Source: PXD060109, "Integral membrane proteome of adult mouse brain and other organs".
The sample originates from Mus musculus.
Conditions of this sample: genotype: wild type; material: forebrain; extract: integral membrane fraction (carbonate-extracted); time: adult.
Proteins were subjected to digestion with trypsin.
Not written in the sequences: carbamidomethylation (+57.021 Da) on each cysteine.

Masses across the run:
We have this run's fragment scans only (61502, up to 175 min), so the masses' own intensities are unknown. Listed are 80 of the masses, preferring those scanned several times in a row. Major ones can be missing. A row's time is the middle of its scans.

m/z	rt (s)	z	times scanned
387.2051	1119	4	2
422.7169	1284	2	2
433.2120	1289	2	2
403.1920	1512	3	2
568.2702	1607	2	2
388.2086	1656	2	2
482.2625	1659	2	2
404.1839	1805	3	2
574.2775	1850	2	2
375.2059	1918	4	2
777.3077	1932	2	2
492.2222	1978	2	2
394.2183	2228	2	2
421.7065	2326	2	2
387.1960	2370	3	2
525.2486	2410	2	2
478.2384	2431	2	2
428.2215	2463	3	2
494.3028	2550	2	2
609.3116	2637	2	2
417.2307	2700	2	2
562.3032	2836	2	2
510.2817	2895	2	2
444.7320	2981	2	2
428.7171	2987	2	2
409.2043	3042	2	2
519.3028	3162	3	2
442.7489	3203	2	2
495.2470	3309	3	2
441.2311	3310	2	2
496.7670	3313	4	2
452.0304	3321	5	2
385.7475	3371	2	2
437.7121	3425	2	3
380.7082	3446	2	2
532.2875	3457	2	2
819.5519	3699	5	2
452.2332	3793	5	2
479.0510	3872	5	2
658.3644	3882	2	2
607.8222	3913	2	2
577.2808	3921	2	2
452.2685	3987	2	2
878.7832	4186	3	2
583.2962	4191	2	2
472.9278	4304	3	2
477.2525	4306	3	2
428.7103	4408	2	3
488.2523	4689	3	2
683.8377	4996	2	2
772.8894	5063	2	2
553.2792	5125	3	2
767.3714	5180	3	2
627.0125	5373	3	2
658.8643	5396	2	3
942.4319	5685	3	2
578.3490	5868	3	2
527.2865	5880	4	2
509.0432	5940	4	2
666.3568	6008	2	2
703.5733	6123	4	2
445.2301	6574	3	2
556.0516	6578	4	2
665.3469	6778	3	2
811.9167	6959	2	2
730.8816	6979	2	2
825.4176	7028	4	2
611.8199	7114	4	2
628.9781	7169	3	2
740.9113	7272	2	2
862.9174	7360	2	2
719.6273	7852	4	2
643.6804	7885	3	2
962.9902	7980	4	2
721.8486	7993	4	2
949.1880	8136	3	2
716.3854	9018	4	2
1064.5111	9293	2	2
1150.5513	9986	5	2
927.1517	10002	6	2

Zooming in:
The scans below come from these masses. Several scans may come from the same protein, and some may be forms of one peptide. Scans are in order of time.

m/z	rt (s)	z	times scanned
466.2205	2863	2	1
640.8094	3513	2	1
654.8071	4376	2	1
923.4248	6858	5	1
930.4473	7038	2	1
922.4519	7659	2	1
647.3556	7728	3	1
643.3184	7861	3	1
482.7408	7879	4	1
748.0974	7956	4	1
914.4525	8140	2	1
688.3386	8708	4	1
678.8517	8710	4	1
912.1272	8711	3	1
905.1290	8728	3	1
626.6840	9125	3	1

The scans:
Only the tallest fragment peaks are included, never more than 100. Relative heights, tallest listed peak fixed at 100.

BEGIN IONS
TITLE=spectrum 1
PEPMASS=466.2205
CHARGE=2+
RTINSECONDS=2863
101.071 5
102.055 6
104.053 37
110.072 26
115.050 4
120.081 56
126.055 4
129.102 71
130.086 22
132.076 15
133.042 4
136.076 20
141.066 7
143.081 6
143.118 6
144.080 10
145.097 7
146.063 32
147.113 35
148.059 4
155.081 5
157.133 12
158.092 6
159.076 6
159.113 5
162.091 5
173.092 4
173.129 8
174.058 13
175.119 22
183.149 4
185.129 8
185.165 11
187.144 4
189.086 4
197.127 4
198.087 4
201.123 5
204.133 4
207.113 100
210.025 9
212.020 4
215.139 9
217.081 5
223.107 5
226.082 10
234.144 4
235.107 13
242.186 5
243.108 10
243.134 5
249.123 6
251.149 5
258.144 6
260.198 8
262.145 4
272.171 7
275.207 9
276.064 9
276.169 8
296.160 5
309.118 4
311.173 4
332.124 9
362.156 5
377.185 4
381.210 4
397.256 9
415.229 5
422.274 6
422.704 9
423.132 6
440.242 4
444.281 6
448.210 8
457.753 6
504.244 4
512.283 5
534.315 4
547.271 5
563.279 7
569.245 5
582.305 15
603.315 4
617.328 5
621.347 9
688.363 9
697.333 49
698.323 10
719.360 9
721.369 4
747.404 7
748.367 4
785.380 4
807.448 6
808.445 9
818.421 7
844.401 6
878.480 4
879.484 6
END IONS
Top candidate: SFDCFKK
Confidence in the match: 99%
Source protein: Electrogenic aspartate/glutamate antiporter SLC25A12, mitochondrial (Slc25a12, Q8BH59) (or a close relative)
Fragment ions: [(120.08, "imm. F"), (129.10, "y1-H2O"), (130.09, "y1-NH3"), (133.04, "imm. C(cam)"), (147.11, "y1"), (207.11, "a2"), (235.11, "b2"), (275.21, "y2"), (332.12, "b3-H2O"), (422.27, "y3"), (422.70, "y6^2"), (423.13, "FDC internal"), (582.31, "y4"), (697.33, "y5"), (844.40, "y6")]

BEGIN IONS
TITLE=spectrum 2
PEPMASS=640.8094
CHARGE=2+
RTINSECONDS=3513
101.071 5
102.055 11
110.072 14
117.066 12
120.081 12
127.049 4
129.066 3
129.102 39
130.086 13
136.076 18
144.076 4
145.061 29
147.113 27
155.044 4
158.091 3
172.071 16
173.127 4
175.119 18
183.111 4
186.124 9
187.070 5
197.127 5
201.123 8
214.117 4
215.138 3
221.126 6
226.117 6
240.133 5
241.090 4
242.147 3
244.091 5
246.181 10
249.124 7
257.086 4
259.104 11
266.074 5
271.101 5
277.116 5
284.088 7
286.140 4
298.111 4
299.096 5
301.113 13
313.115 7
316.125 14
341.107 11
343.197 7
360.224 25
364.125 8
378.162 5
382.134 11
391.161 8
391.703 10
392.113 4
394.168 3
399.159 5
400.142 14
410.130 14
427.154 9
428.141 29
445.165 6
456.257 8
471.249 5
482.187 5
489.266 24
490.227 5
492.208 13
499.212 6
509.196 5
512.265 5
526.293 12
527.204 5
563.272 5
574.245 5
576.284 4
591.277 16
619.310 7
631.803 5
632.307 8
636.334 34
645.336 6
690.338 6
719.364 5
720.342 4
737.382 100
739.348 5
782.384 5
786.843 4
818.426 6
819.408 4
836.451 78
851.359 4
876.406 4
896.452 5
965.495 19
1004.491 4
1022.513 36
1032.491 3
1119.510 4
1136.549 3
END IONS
Top candidate: SGNGEVTFENVK
Confidence in the match: 99%
Source protein: Electrogenic aspartate/glutamate antiporter SLC25A12, mitochondrial (Slc25a12, Q8BH59)
Fragment ions: [(102.06, "imm. E"), (117.07, "a2"), (120.08, "imm. F"), (127.05, "b2-H2O"), (129.10, "y1-H2O"), (130.09, "y1-NH3"), (144.08, "GN-CO internal"), (145.06, "b2"), (147.11, "y1"), (172.07, "GN internal"), (173.13, "VT-CO internal"), (183.11, "VT-H2O internal"), (186.12, "NV-CO internal"), (187.07, "GE internal"), (201.12, "VT internal"), (214.12, "NV internal"), (221.13, "TF-CO internal"), (241.09, "b3-H2O"), (244.09, "EN internal"), (246.18, "y2"), (249.12, "TF internal"), (259.10, "b3"), (277.12, "FE internal"), (286.14, "GEV internal"), (298.11, "b4-H2O"), (299.10, "b4-NH3"), (301.11, "NGE internal"), (316.13, "b4"), (343.20, "y3-NH3"), (360.22, "y3"), (391.16, "FEN internal"), (427.15, "b5-H2O"), (428.14, "b5-NH3"), (445.17, "b5"), (489.27, "y4"), (490.23, "FENV internal"), (492.21, "TFEN internal"), (527.20, "b6-NH3"), (619.31, "y5-NH3"), (631.80, "parent-H2O^2"), (636.33, "y5"), (737.38, "y6"), (836.45, "y7"), (965.50, "y8"), (1022.51, "y9"), (1136.55, "y10")]

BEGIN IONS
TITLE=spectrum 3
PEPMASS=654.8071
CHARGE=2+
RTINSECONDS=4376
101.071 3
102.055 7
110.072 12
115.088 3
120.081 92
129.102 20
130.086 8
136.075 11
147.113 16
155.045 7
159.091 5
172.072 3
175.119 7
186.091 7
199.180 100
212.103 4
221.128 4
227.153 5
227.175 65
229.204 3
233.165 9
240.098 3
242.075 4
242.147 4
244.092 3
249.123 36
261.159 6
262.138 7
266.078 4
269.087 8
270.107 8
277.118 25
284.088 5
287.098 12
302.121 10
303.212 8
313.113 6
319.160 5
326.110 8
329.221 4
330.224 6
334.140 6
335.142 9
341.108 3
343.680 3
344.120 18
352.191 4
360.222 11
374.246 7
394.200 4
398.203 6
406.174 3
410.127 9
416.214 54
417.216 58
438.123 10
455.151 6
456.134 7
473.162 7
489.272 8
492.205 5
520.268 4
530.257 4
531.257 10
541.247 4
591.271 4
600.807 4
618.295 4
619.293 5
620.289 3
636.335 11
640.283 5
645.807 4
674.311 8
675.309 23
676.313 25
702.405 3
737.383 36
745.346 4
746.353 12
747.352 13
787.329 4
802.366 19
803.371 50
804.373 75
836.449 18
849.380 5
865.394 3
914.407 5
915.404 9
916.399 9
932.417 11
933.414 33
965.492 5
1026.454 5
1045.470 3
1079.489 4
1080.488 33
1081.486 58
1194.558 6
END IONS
Top candidate: [+27.9949]-SGNGEVTFENVK
Confidence in the match: 45%
Other contenders: S[+27.9949]GNGEVTFENVK 35%
Source protein: Electrogenic aspartate/glutamate antiporter SLC25A12, mitochondrial (Slc25a12, Q8BH59)
Fragment ions, assuming the first: [(102.06, "imm. E"), (120.08, "imm. F"), (129.10, "y1-H2O"), (130.09, "y1-NH3"), (147.11, "y1"), (155.05, "b2-H2O"), (269.09, "b3-H2O"), (287.10, "b3"), (326.11, "b4-H2O"), (344.12, "b4"), (360.22, "y3"), (455.15, "b5-H2O"), (456.13, "b5-NH3"), (473.16, "b5"), (492.21, "TFEN internal"), (636.34, "y5"), (737.38, "y6"), (836.45, "y7"), (965.49, "y8")]

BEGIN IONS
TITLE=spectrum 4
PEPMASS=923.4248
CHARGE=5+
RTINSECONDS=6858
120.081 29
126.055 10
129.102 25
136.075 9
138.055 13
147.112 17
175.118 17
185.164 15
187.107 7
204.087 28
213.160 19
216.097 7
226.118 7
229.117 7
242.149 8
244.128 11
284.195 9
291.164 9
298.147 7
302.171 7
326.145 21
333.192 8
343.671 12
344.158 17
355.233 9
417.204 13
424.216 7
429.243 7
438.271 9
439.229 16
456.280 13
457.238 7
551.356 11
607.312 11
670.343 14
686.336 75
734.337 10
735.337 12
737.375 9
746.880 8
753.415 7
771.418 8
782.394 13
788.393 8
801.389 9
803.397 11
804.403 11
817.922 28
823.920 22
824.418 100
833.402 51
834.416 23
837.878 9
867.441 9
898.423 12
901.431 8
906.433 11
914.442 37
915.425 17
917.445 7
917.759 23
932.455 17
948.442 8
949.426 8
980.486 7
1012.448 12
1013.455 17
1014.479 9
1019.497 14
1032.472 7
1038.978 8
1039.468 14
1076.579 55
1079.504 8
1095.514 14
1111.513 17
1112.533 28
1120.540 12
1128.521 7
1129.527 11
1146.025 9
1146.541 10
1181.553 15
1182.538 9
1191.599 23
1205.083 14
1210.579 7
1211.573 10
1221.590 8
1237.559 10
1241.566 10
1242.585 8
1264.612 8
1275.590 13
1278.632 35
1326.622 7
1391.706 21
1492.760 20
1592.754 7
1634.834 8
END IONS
Top candidate: not identified

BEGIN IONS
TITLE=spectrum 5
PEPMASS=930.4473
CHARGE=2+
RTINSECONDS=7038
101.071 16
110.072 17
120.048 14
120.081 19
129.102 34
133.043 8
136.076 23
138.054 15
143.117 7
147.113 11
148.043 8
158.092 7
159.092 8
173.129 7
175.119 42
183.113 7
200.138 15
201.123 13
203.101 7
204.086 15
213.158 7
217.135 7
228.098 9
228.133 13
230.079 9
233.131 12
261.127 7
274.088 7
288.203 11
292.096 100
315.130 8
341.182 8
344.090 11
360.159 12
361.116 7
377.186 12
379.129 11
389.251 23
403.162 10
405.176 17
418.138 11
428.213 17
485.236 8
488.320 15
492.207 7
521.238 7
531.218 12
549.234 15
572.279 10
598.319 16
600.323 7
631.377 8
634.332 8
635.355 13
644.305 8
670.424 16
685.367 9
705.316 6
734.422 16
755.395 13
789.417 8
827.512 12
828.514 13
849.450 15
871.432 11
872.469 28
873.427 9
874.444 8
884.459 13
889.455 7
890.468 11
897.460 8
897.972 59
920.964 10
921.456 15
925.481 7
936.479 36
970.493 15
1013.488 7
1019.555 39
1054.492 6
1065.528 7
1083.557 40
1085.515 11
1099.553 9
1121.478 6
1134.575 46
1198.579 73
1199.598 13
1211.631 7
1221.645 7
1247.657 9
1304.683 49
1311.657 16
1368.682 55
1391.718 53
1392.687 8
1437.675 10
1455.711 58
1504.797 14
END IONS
Top candidate: SGM[+15.9949]ISGLDFSDVM[+15.9949]VTIR
Confidence in the match: 99%
Source protein: Electrogenic aspartate/glutamate antiporter SLC25A12, mitochondrial (Slc25a12, Q8BH59)
Fragment ions: [(120.08, "imm. F"), (158.09, "y1-NH3"), (175.12, "y1"), (228.10, "b3-CH4SO"), (274.09, "b3-H2O"), (288.20, "y2"), (292.10, "b3"), (341.18, "b4-CH4SO"), (377.19, "a4"), (389.25, "y3"), (405.18, "b4"), (428.21, "b5-CH4SO"), (485.24, "b6-CH4SO"), (488.32, "y4"), (492.21, "b5"), (521.24, "a6"), (531.22, "b6-H2O"), (549.23, "b6"), (598.32, "b7-CH4SO"), (635.36, "y5"), (644.31, "b7-H2O"), (670.42, "y6-CH4SO"), (734.42, "y6"), (849.45, "y7"), (936.48, "y8"), (1019.56, "y9-CH4SO"), (1083.56, "y9"), (1134.58, "y10-CH4SO"), (1198.58, "y10"), (1247.66, "y11-CH4SO"), (1304.68, "y12-CH4SO"), (1311.66, "y11"), (1368.68, "y12"), (1391.72, "y13-CH4SO"), (1455.71, "y13"), (1504.80, "y14-CH4SO")]

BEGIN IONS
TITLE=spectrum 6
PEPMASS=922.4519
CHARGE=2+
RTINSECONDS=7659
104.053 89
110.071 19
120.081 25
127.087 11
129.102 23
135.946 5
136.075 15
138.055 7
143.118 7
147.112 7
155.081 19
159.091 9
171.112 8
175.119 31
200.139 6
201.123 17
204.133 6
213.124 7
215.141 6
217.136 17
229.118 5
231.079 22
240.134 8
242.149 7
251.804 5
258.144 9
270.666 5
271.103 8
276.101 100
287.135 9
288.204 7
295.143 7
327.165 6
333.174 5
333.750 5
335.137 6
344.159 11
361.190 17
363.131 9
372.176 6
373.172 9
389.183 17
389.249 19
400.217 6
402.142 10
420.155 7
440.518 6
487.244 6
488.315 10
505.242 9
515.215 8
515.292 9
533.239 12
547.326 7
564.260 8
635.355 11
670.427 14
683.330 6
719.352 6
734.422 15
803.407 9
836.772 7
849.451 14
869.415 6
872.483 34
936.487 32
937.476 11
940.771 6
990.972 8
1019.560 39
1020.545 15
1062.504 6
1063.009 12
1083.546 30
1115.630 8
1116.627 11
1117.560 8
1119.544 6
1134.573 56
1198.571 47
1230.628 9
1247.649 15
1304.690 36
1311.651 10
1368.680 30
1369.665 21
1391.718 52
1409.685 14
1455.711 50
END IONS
Relative to scan 5, the neutral mass is about 15.99 Da lighter. The peaks in common include scan 5's y6, y7, y8, y9, y10, y11, y12 and y13. Moved by the same mass: that scan's b3 to 276.10, b4 to 389.18, b6 to 533.24.
Top candidate: SGMISGLDFSDVM[+15.9949]VTIR
Confidence in the match: 99%
Source protein: Electrogenic aspartate/glutamate antiporter SLC25A12, mitochondrial (Slc25a12, Q8BH59)
Fragment ions: [(104.05, "imm. M"), (120.08, "imm. F"), (143.12, "GL-CO internal"), (171.11, "GL internal"), (175.12, "y1"), (201.12, "IS internal"), (215.14, "TI internal"), (229.12, "LD internal"), (240.13, "ISG-H2O internal"), (258.14, "ISG internal"), (276.10, "b3"), (288.20, "y2"), (361.19, "a4"), (373.17, "SGLD internal"), (389.18, "b4"), (389.25, "y3"), (488.32, "y4"), (505.24, "a6"), (533.24, "b6"), (635.36, "y5"), (670.43, "y6-CH4SO"), (719.35, "y13-H2O^2"), (734.42, "y6"), (849.45, "y7"), (872.48, "y8-CH4SO"), (936.49, "y8"), (1083.55, "y9"), (1134.57, "y10-CH4SO"), (1198.57, "y10"), (1304.69, "y12-CH4SO"), (1311.65, "y11"), (1368.68, "y12"), (1391.72, "y13-CH4SO"), (1455.71, "y13")]

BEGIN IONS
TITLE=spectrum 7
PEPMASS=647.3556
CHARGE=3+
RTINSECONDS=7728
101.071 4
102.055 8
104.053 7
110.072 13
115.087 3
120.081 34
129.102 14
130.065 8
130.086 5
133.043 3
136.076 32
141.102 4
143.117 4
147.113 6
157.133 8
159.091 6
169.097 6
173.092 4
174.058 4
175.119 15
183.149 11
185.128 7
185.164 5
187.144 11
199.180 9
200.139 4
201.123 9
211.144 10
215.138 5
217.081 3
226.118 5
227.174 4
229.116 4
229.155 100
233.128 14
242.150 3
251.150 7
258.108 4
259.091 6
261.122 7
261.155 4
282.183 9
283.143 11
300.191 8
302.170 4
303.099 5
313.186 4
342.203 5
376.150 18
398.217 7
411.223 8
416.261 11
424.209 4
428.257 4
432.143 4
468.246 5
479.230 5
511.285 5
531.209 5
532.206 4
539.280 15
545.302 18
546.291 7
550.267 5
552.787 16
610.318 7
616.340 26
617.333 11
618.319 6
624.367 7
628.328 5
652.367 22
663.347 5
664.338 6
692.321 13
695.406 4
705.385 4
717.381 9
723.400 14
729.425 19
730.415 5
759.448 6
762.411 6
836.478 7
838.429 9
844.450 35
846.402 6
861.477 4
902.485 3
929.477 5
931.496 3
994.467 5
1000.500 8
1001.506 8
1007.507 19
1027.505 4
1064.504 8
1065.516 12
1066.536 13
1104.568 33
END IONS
Top candidate: IAPLAEGALPYN[+0.9840]LAELQR
Confidence in the match: 99%
Source protein: Electrogenic aspartate/glutamate antiporter SLC25A12, mitochondrial (Slc25a12, Q8BH59)
Fragment ions: [(101.07, "imm. Q"), (102.06, "imm. E"), (136.08, "imm. Y"), (157.13, "a2"), (175.12, "y1"), (185.13, "b2"), (242.15, "GAL internal"), (258.11, "AEG internal"), (282.18, "b3"), (376.15, "PYN[+0.9840] internal"), (411.22, "PLAE internal"), (416.26, "y3"), (468.25, "PLAEG internal"), (539.28, "PLAEGA internal"), (545.30, "y4"), (552.79, "y9^2"), (616.34, "y5"), (624.37, "a7"), (652.37, "b7"), (695.41, "a8"), (705.39, "b8-H2O"), (723.40, "b8"), (729.43, "y6"), (836.48, "b9"), (844.45, "y7"), (1007.51, "y8"), (1104.57, "y9")]

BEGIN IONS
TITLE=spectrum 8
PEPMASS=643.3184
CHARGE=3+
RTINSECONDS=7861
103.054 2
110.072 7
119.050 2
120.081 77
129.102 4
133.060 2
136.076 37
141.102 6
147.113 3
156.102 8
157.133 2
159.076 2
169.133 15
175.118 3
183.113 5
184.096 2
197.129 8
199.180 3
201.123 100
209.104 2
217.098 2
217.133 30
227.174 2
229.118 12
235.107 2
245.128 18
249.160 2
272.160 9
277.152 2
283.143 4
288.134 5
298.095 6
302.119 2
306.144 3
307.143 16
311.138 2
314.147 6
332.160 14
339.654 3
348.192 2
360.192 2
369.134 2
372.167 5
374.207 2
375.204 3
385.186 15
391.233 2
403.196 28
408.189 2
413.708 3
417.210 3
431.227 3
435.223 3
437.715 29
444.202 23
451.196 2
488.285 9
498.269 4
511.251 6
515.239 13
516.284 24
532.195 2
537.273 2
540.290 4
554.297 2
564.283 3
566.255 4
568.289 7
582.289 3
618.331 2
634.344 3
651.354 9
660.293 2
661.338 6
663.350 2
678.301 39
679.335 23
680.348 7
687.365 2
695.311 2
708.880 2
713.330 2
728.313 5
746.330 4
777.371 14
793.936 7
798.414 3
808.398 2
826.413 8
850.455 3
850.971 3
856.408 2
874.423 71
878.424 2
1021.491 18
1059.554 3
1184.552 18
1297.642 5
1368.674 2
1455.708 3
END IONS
Top candidate: DIPFSAIYFPVYAHCK
Confidence in the match: 99%
Source protein: Electrogenic aspartate/glutamate antiporter SLC25A12, mitochondrial (Slc25a12, Q8BH59)
Fragment ions: [(110.07, "imm. H"), (120.08, "imm. F"), (129.10, "y1-H2O"), (136.08, "imm. Y"), (147.11, "y1"), (159.08, "SA internal"), (169.13, "PV-CO internal"), (197.13, "PV internal"), (201.12, "a2"), (209.10, "AH internal"), (217.10, "FS-H2O internal"), (217.13, "PF-CO internal"), (229.12, "b2"), (235.11, "FS internal"), (245.13, "PF internal"), (249.16, "IY-CO internal"), (272.16, "SAI internal"), (277.15, "IY internal"), (283.14, "YF-CO internal"), (288.13, "FSA-H2O internal"), (298.10, "HC internal"), (306.14, "FSA internal"), (307.14, "y2"), (311.14, "YF internal"), (314.15, "PFS-H2O internal"), (332.16, "PFS internal"), (339.65, "y5^2"), (348.19, "AIY internal"), (360.19, "PVY internal"), (369.13, "AHC internal"), (372.17, "YAH internal"), (403.20, "PFSA internal"), (408.19, "YFP internal"), (431.23, "PVYA internal"), (435.22, "SAIY internal"), (437.72, "y7^2"), (444.20, "y3"), (511.25, "y8^2"), (515.24, "y4"), (516.28, "PFSAI internal"), (532.20, "YAHC internal"), (568.29, "PVYAH internal"), (678.30, "y5"), (728.31, "PVYAHC internal"), (777.37, "y6"), (874.42, "y7"), (1021.49, "y8"), (1184.55, "y9"), (1297.64, "y10"), (1368.67, "y11"), (1455.71, "y12")]

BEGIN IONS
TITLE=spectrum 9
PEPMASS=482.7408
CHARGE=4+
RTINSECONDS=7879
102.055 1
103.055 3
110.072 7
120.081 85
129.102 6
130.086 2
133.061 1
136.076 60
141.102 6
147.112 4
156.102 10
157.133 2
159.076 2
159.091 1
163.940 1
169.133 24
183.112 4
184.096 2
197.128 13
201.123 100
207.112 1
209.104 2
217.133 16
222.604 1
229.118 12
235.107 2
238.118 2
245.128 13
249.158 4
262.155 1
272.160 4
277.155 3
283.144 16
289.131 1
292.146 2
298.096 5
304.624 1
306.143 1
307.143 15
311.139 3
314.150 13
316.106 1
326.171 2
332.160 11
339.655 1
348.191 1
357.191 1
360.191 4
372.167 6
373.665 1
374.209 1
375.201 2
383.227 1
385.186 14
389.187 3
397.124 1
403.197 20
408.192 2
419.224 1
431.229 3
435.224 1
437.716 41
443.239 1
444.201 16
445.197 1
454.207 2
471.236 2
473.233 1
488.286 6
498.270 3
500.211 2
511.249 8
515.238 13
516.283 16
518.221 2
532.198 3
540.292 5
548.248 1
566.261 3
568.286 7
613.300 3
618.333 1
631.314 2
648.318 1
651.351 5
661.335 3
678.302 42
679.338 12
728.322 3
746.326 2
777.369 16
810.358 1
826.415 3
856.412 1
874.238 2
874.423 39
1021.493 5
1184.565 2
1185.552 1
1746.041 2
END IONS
The same neutral mass as scan 8, at another charge and at about the same time. The peaks in common include that scan's y5, y5^2, y6, y7, y7^2, y8, y8^2 and y9.
Top candidate: DIPFSAIYFPVYAHCK
Confidence in the match: 99%
Source protein: Electrogenic aspartate/glutamate antiporter SLC25A12, mitochondrial (Slc25a12, Q8BH59)
Fragment ions: [(110.07, "imm. H"), (120.08, "imm. F"), (129.10, "y1-H2O"), (130.09, "y1-NH3"), (136.08, "imm. Y"), (147.11, "y1"), (159.08, "SA internal"), (169.13, "PV-CO internal"), (197.13, "PV internal"), (201.12, "a2"), (207.11, "FS-CO internal"), (209.10, "AH internal"), (217.13, "PF-CO internal"), (222.60, "y3^2"), (229.12, "b2"), (235.11, "FS internal"), (245.13, "PF internal"), (249.16, "IY-CO internal"), (272.16, "SAI internal"), (277.16, "IY internal"), (283.14, "YF-CO internal"), (289.13, "y2-H2O"), (292.15, "y7^3"), (298.10, "HC internal"), (306.14, "FSA internal"), (307.14, "y2"), (311.14, "YF internal"), (314.15, "PFS-H2O internal"), (326.17, "b3"), (332.16, "PFS internal"), (339.66, "y5^2"), (348.19, "AIY internal"), (360.19, "PVY internal"), (372.17, "YAH internal"), (389.19, "y6^2"), (403.20, "PFSA internal"), (408.19, "YFP internal"), (431.23, "PVYA internal"), (435.22, "SAIY internal"), (437.72, "y7^2"), (444.20, "y3"), (471.24, "VYAH internal"), (511.25, "y8^2"), (515.24, "y4"), (516.28, "PFSAI internal"), (532.20, "YAHC internal"), (568.29, "PVYAH internal"), (613.30, "b6-H2O"), (631.31, "b6"), (678.30, "y5"), (728.32, "PVYAHC internal"), (777.37, "y6"), (874.42, "y7"), (1021.49, "y8"), (1184.57, "y9")]

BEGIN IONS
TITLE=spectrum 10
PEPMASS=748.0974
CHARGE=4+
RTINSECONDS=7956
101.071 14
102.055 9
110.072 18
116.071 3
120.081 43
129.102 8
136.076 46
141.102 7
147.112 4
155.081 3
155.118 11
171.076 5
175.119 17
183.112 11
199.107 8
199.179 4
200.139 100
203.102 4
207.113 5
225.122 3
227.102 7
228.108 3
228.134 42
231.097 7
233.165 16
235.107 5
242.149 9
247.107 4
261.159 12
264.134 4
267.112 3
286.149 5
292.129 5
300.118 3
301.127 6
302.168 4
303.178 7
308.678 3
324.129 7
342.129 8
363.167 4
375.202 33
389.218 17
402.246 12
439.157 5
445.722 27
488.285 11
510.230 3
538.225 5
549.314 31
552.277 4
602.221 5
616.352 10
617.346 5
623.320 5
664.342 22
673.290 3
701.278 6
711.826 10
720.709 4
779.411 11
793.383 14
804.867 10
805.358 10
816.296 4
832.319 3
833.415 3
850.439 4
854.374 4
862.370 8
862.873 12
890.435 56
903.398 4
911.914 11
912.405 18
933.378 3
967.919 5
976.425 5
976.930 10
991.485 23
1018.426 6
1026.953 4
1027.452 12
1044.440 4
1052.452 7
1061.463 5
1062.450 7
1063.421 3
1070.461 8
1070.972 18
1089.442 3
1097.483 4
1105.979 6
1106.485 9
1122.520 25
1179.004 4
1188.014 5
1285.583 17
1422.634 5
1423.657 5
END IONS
Top candidate: NIFLQYASTEVDGEHYMTPEDFVQR
Confidence in the match: 99%
Source protein: Electrogenic aspartate/glutamate antiporter SLC25A12, mitochondrial (Slc25a12, Q8BH59)
Fragment ions: [(101.07, "imm. Q"), (102.06, "imm. E"), (110.07, "imm. H"), (120.08, "imm. F"), (136.08, "imm. Y"), (175.12, "y1"), (199.11, "TP internal"), (200.14, "a2"), (203.10, "TE-CO internal"), (207.11, "YA-CO internal"), (227.10, "PE internal"), (228.13, "b2"), (231.10, "TE internal"), (233.17, "IF-CO internal"), (235.11, "YA internal"), (242.15, "LQ internal"), (261.16, "IF internal"), (264.13, "QY-CO internal"), (286.15, "y2-NH3"), (292.13, "QY internal"), (301.13, "HY internal"), (303.18, "y2"), (324.13, "GEH internal"), (342.13, "PED internal"), (363.17, "QYA internal"), (375.20, "b3"), (389.22, "FLQ internal"), (402.25, "y3"), (439.16, "DGEH internal"), (445.72, "y7^2"), (488.29, "b4"), (549.31, "y4"), (552.28, "FLQY internal"), (616.35, "b5"), (664.34, "y5"), (711.83, "y11^2"), (779.41, "b6"), (793.38, "y6"), (804.87, "y13^2"), (833.42, "b7-NH3"), (850.44, "b7"), (862.37, "y14^2"), (862.87, "y14^2 M+1"), (890.44, "y7"), (903.40, "y15-NH3^2"), (911.91, "y15^2"), (967.92, "y16-NH3^2"), (976.43, "y16^2"), (976.93, "y16^2 M+1"), (991.49, "y8"), (1018.43, "y17-NH3^2"), (1026.95, "y17^2"), (1061.46, "y18-H2O^2"), (1070.46, "y18^2"), (1070.97, "y18^2 M+1"), (1097.48, "y19-NH3^2"), (1105.98, "y19^2"), (1106.49, "y19^2 M+1"), (1122.52, "y9"), (1179.00, "y20-NH3^2"), (1285.58, "y10"), (1422.63, "y11")]

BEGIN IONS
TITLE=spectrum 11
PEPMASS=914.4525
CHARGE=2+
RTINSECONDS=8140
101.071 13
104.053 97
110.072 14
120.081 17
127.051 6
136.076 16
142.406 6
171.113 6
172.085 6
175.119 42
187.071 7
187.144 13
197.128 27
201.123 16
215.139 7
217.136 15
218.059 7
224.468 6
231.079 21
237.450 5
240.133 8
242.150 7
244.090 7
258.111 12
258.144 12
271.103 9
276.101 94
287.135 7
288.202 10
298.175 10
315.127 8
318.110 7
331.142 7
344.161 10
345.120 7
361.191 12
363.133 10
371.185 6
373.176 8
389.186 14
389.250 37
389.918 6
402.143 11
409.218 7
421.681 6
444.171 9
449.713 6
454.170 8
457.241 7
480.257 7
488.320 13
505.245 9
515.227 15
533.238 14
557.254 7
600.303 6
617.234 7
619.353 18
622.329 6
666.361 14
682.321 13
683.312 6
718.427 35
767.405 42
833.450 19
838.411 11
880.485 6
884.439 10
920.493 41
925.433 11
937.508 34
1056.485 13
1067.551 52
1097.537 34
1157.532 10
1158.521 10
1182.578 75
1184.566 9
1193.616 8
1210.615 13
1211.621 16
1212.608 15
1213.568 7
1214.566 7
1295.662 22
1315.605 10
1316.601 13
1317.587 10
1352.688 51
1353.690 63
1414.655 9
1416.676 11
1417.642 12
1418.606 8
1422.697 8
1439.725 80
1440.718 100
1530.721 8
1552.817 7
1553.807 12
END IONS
Against scan 6, this peptide measures about 16.00 Da lighter. The peaks in common include that scan's b3, b4, b6, y1, y2, y3 and y4. Moved by the same mass: that scan's y5 to 619.35, y6 to 718.43, y7 to 833.45, y8 to 920.49, y9 to 1067.55.
Top candidate: SGMISGLDFSDVMVTIR
Confidence in the match: 99%
Source protein: Electrogenic aspartate/glutamate antiporter SLC25A12, mitochondrial (Slc25a12, Q8BH59)
Fragment ions: [(104.05, "imm. M"), (120.08, "imm. F"), (127.05, "b2-H2O"), (171.11, "GL internal"), (175.12, "y1"), (187.14, "TI-CO internal"), (197.13, "TI-H2O internal"), (201.12, "IS internal"), (215.14, "TI internal"), (240.13, "ISG-H2O internal"), (258.14, "ISG internal"), (276.10, "b3"), (288.20, "y2"), (361.19, "a4"), (389.19, "b4"), (389.25, "y3"), (488.32, "y4"), (505.25, "a6"), (515.23, "b6-H2O"), (533.24, "b6"), (619.35, "y5"), (718.43, "y6"), (833.45, "y7"), (920.49, "y8"), (1067.55, "y9"), (1182.58, "y10"), (1295.66, "y11"), (1352.69, "y12"), (1353.69, "y12 M+1"), (1422.70, "y13-NH3"), (1439.73, "y13"), (1440.72, "y13 M+1"), (1552.82, "y14"), (1553.81, "y14 M+1")]
Likely interfering peptide: ADQELLMYSHDNIICGITSVAFSR (3+), giving b2 187.07, b3 315.13, y3 409.22, b4 444.17, y4 480.26, b5 557.25, y6 666.36, y7 767.41, y8 880.49, y9 937.51, y10 1097.54

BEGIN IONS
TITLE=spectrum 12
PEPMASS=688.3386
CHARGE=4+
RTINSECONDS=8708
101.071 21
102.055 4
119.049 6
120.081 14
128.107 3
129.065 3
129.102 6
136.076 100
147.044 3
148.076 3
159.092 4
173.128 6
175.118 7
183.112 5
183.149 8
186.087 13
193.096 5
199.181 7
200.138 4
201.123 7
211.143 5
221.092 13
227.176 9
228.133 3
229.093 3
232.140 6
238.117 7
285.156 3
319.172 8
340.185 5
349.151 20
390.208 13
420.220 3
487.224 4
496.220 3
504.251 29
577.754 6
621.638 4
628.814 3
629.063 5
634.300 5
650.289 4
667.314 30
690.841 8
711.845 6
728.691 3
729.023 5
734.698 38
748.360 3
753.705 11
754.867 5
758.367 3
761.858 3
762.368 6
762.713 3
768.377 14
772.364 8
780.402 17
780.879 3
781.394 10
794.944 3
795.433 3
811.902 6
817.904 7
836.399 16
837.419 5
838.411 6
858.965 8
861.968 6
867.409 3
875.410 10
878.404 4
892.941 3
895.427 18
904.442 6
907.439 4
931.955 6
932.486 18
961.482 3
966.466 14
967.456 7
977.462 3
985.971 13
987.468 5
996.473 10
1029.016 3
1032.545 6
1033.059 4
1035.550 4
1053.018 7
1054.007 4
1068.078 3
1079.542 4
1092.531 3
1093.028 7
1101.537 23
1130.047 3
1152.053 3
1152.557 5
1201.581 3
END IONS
Top candidate: YGQVTPLEIDILYQLADLYNASGR with a calcium ion in place of two protons (+37.947 Da) (unlocalised)
Confidence in the match: 90%
Source protein: Electrogenic aspartate/glutamate antiporter SLC25A12, mitochondrial (Slc25a12, Q8BH59)
Fragment ions: [(101.07, "imm. Q"), (102.06, "imm. E"), (136.08, "imm. Y"), (173.13, "VT-CO internal"), (175.12, "y1"), (183.11, "VT-H2O internal"), (183.15, "PL-CO internal"), (186.09, "GQ internal"), (193.10, "a2"), (199.18, "IL-CO internal"), (200.14, "QV-CO internal"), (201.12, "VT internal"), (211.14, "PL internal"), (221.09, "b2"), (227.18, "IL internal"), (228.13, "QV internal"), (232.14, "y2"), (285.16, "GQV internal"), (319.17, "y3"), (340.19, "PLE internal"), (349.15, "b3"), (390.21, "y4"), (487.22, "y5-NH3"), (504.25, "y5"), (650.29, "y6-NH3"), (667.31, "y6"), (780.40, "y7"), (875.41, "y15^2"), (878.40, "y8-NH3"), (895.43, "y8"), (931.96, "y16^2"), (966.47, "y9"), (987.47, "y17-H2O^2"), (996.47, "y17^2"), (1053.02, "y18^2"), (1079.54, "y10"), (1092.53, "y19-H2O^2"), (1093.03, "y19-NH3^2"), (1101.54, "y19^2"), (1152.05, "y20^2"), (1152.56, "y20^2 M+1"), (1201.58, "y21^2")]

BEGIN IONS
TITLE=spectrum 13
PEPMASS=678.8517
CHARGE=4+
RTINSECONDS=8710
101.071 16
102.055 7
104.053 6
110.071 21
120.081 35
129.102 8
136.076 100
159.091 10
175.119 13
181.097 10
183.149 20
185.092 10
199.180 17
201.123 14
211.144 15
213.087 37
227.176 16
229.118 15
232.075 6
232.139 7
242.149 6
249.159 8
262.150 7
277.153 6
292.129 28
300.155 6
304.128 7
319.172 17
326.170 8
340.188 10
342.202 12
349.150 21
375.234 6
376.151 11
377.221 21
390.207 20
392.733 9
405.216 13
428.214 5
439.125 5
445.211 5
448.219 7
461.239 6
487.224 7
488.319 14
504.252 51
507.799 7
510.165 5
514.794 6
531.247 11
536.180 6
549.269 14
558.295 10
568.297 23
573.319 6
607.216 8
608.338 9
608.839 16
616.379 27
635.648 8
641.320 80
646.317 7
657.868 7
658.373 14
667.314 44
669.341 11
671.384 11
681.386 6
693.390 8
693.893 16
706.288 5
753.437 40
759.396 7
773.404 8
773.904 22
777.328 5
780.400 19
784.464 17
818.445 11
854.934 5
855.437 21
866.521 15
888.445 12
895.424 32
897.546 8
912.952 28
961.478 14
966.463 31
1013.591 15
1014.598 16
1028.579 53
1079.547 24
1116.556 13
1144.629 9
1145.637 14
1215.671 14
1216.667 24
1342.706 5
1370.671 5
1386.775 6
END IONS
Relative to scan 12, the neutral mass is about 37.95 Da lighter. The peaks in common include scan 12's y3, y4, y5, y6, y7, y8, y9 and y10.
Top candidate: YGQVTPLEIDILYQLADLYNASGR
Confidence in the match: 99%
Source protein: Electrogenic aspartate/glutamate antiporter SLC25A12, mitochondrial (Slc25a12, Q8BH59)
Fragment ions: [(101.07, "imm. Q"), (102.06, "imm. E"), (136.08, "imm. Y"), (175.12, "y1"), (232.14, "y2"), (300.16, "LAD internal"), (319.17, "y3"), (340.19, "PLE internal"), (342.20, "IDI internal"), (349.15, "b3"), (390.21, "y4"), (405.22, "LYQ internal"), (428.21, "QLAD internal"), (448.22, "b4"), (487.22, "y5-NH3"), (504.25, "y5"), (549.27, "b5"), (568.30, "PLEID internal"), (646.32, "b6"), (667.31, "y6"), (681.39, "PLEIDI internal"), (759.40, "b7"), (780.40, "y7"), (888.45, "b8"), (895.42, "y8"), (966.46, "y9"), (1079.55, "y10"), (1116.56, "b10"), (1370.67, "y12")]
Likely interfering peptide: LPDYCAVAMFIHQLLSR (3+), giving b2 211.14, y2 262.15, b3 326.17, y3 375.23, y4 488.32, y5 616.38, y6 753.44, y7 866.52, y8 1013.59, y9 1144.63, y10 1215.67

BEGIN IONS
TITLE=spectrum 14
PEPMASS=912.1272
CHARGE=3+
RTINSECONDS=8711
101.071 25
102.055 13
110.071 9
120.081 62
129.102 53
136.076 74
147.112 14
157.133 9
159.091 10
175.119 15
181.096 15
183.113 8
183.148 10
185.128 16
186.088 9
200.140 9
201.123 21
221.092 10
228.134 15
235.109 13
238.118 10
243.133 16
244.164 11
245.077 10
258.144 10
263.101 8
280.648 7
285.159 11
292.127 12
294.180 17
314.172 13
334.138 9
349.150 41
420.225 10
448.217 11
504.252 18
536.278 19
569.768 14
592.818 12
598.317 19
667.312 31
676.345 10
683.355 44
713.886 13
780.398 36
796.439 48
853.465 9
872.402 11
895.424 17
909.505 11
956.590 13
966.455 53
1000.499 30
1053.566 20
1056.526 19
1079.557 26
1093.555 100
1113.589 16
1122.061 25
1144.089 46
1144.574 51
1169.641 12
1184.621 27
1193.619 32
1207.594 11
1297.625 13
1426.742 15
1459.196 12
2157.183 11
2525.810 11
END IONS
Compared with scan 13, this peptide measures about 21.98 Da heavier. Recurring here: that scan's b4, y1, y5, y6, y7, y8, y9 and y10.
Top candidate: YGQVTPLEIDILYQLADLYNASGR with a sodium ion in place of a proton (+21.982 Da) (unlocalised)
Confidence in the match: 90%
Source protein: Electrogenic aspartate/glutamate antiporter SLC25A12, mitochondrial (Slc25a12, Q8BH59)
Fragment ions: [(101.07, "imm. Q"), (136.08, "imm. Y"), (175.12, "y1"), (221.09, "b2"), (349.15, "b3"), (420.23, "a4"), (448.22, "b4"), (504.25, "y5"), (667.31, "y6"), (780.40, "y7"), (895.42, "y8"), (966.46, "y9"), (1079.56, "y10"), (1093.56, "y19^2"), (1144.09, "y20^2"), (1184.62, "y21-H2O^2"), (1193.62, "y21^2"), (1207.59, "y11")]

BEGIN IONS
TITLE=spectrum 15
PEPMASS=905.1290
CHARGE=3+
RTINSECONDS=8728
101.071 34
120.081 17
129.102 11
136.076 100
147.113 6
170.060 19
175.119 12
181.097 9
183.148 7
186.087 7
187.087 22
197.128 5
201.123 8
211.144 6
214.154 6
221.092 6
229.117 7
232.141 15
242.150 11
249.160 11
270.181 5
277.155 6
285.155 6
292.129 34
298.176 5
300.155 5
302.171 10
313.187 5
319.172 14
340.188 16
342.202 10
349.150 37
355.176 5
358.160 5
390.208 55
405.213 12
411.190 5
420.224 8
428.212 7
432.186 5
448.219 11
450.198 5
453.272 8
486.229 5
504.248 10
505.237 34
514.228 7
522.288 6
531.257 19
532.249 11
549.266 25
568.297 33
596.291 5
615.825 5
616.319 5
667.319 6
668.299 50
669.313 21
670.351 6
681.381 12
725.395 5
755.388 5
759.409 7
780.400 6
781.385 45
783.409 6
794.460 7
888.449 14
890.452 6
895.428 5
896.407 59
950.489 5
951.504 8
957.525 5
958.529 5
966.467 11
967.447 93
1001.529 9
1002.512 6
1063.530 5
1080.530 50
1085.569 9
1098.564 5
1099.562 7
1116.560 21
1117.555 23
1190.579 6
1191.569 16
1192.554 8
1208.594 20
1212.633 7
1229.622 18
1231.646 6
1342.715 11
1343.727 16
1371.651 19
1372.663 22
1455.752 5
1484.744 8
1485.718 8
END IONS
Relative to scan 13, the neutral mass is about 0.99 Da heavier. The peaks in common include scan 13's b5, b7, b8, b10, y1, y2, y3 and y4. Shifted by that mass: scan 13's y5 to 505.24, y6 to 668.30, y7 to 781.39, y8 to 896.41, y9 to 967.45.
Top candidate: YGQVTPLEIDILYQLADLYN[+0.9840]ASGR
Confidence in the match: 99%
Source protein: Electrogenic aspartate/glutamate antiporter SLC25A12, mitochondrial (Slc25a12, Q8BH59)
Fragment ions: [(101.07, "imm. Q"), (136.08, "imm. Y"), (175.12, "y1"), (183.15, "PL-CO internal"), (186.09, "GQ internal"), (201.12, "VT internal"), (211.14, "PL internal"), (214.15, "QL-CO internal"), (221.09, "b2"), (229.12, "ID internal"), (232.14, "y2"), (242.15, "QL internal"), (249.16, "LY-CO internal"), (277.16, "LY internal"), (285.16, "GQV internal"), (292.13, "YQ internal"), (298.18, "VTP internal"), (300.16, "LAD internal"), (313.19, "QLA internal"), (319.17, "y3"), (340.19, "PLE internal"), (342.20, "IDI internal"), (349.15, "b3"), (358.16, "EID internal"), (390.21, "y4"), (405.21, "LYQ internal"), (420.22, "a4"), (428.21, "QLAD internal"), (448.22, "b4"), (453.27, "PLEI internal"), (505.24, "y5"), (531.26, "b5-H2O"), (549.27, "b5"), (568.30, "PLEID internal"), (596.29, "y11-NH3^2"), (668.30, "y6"), (681.38, "PLEIDI internal"), (759.41, "b7"), (781.39, "y7"), (888.45, "b8"), (896.41, "y8"), (967.45, "y9"), (1001.53, "b9"), (1080.53, "y10"), (1116.56, "b10"), (1117.56, "b10 M+1"), (1190.58, "y11-H2O"), (1191.57, "y11-NH3"), (1208.59, "y11"), (1229.62, "b11"), (1342.72, "b12"), (1343.73, "b12 M+1"), (1371.65, "y12"), (1372.66, "y12 M+1"), (1484.74, "y13")]

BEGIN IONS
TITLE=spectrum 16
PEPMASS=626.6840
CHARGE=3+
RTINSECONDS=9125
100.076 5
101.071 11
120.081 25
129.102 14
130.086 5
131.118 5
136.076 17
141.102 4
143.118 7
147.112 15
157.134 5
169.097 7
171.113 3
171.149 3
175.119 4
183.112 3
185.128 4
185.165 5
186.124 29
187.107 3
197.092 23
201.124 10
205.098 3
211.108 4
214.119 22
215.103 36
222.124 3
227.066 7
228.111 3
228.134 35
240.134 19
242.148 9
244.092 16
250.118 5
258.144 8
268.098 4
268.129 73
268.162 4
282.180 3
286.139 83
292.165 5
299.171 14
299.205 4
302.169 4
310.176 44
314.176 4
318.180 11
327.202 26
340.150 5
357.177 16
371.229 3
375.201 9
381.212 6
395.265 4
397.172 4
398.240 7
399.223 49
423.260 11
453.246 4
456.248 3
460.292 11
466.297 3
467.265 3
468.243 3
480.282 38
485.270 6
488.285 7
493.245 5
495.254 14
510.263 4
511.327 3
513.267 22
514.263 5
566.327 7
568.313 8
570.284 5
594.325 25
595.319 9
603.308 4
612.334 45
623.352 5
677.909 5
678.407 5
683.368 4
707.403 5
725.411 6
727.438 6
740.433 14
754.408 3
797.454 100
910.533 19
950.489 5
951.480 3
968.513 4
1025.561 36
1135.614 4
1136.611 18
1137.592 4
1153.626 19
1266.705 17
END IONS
Top candidate: VS[+27.9949]ALNVLQDLGLFGLYK
Confidence in the match: 45%
Other contenders: [+27.9949]-VSALNVLQDLGLFGLYK 40%
Source protein: Electrogenic aspartate/glutamate antiporter SLC25A12, mitochondrial (Slc25a12, Q8BH59)
Fragment ions, assuming the first: [(101.07, "imm. Q"), (120.08, "imm. F"), (129.10, "y1-H2O"), (130.09, "y1-NH3"), (136.08, "imm. Y"), (143.12, "LG-CO internal"), (147.11, "y1"), (157.13, "AL-CO internal"), (171.11, "LG internal"), (185.13, "AL internal"), (186.12, "NV-CO internal"), (187.11, "a2"), (197.09, "b2-H2O"), (205.10, "FG internal"), (214.12, "NV internal"), (215.10, "b2"), (228.13, "LN internal"), (242.15, "LQ internal"), (244.09, "QD internal"), (258.14, "a3"), (268.13, "b3-H2O"), (286.14, "b3"), (292.17, "y2-H2O"), (299.17, "ALN internal"), (310.18, "y2"), (314.18, "y5^2"), (318.18, "GLF internal"), (327.20, "LNV internal"), (357.18, "LQD internal"), (371.23, "a4"), (375.20, "GLFG internal"), (381.21, "b4-H2O"), (398.24, "ALNV internal"), (399.22, "b4"), (423.26, "y3"), (456.25, "VLQD internal"), (480.28, "y4"), (485.27, "a5"), (495.25, "b5-H2O"), (513.27, "b5"), (568.31, "y10-H2O^2"), (594.33, "b6-H2O"), (612.33, "b6"), (707.40, "b7-H2O"), (725.41, "b7"), (740.43, "y6"), (797.45, "y7"), (910.53, "y8"), (950.49, "b9-H2O"), (951.48, "b9-NH3"), (1025.56, "y9"), (1135.61, "y10-H2O"), (1153.63, "y10"), (1266.71, "y11")]

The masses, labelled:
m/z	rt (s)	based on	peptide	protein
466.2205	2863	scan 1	SFDCFKK	Slc25a12 (or a close relative)
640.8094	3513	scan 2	SGNGEVTFENVK	Slc25a12
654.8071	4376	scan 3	[+27.9949]-SGNGEVTFENVK (site uncertain)	Slc25a12
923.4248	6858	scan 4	no label	-
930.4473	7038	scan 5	SGM[+15.9949]ISGLDFSDVM[+15.9949]VTIR	Slc25a12
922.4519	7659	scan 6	SGMISGLDFSDVM[+15.9949]VTIR	Slc25a12
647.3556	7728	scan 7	IAPLAEGALPYN[+0.9840]LAELQR	Slc25a12
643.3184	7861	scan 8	DIPFSAIYFPVYAHCK	Slc25a12
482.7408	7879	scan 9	DIPFSAIYFPVYAHCK	Slc25a12
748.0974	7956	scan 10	NIFLQYASTEVDGEHYMTPEDFVQR	Slc25a12
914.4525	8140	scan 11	SGMISGLDFSDVMVTIR	Slc25a12
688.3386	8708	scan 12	YGQVTPLEIDILYQLADLYNASGR + a calcium ion in place of two protons (+37.947 Da) (site open)	Slc25a12
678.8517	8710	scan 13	YGQVTPLEIDILYQLADLYNASGR	Slc25a12
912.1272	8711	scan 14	YGQVTPLEIDILYQLADLYNASGR, carrying a sodium ion in place of a proton (+21.982 Da) at an undetermined site	Slc25a12
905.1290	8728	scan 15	YGQVTPLEIDILYQLADLYN[+0.9840]ASGR	Slc25a12
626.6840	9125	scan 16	VS[+27.9949]ALNVLQDLGLFGLYK (site uncertain)	Slc25a12

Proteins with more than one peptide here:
- Scans 1, 2, 3, 5, 6, 7, 8, 9, 10, 11, 12, 13, 14, 15 and 16: 8 peptides of Electrogenic aspartate/glutamate antiporter SLC25A12, mitochondrial (Slc25a12, Q8BH59). These scans cover residues 18-42, 101-112, 174-190, 260-283, 292-309, 372-378, 466-482 and 491-506 of its 677 residues. 1 of the peptides could also come from a close relative.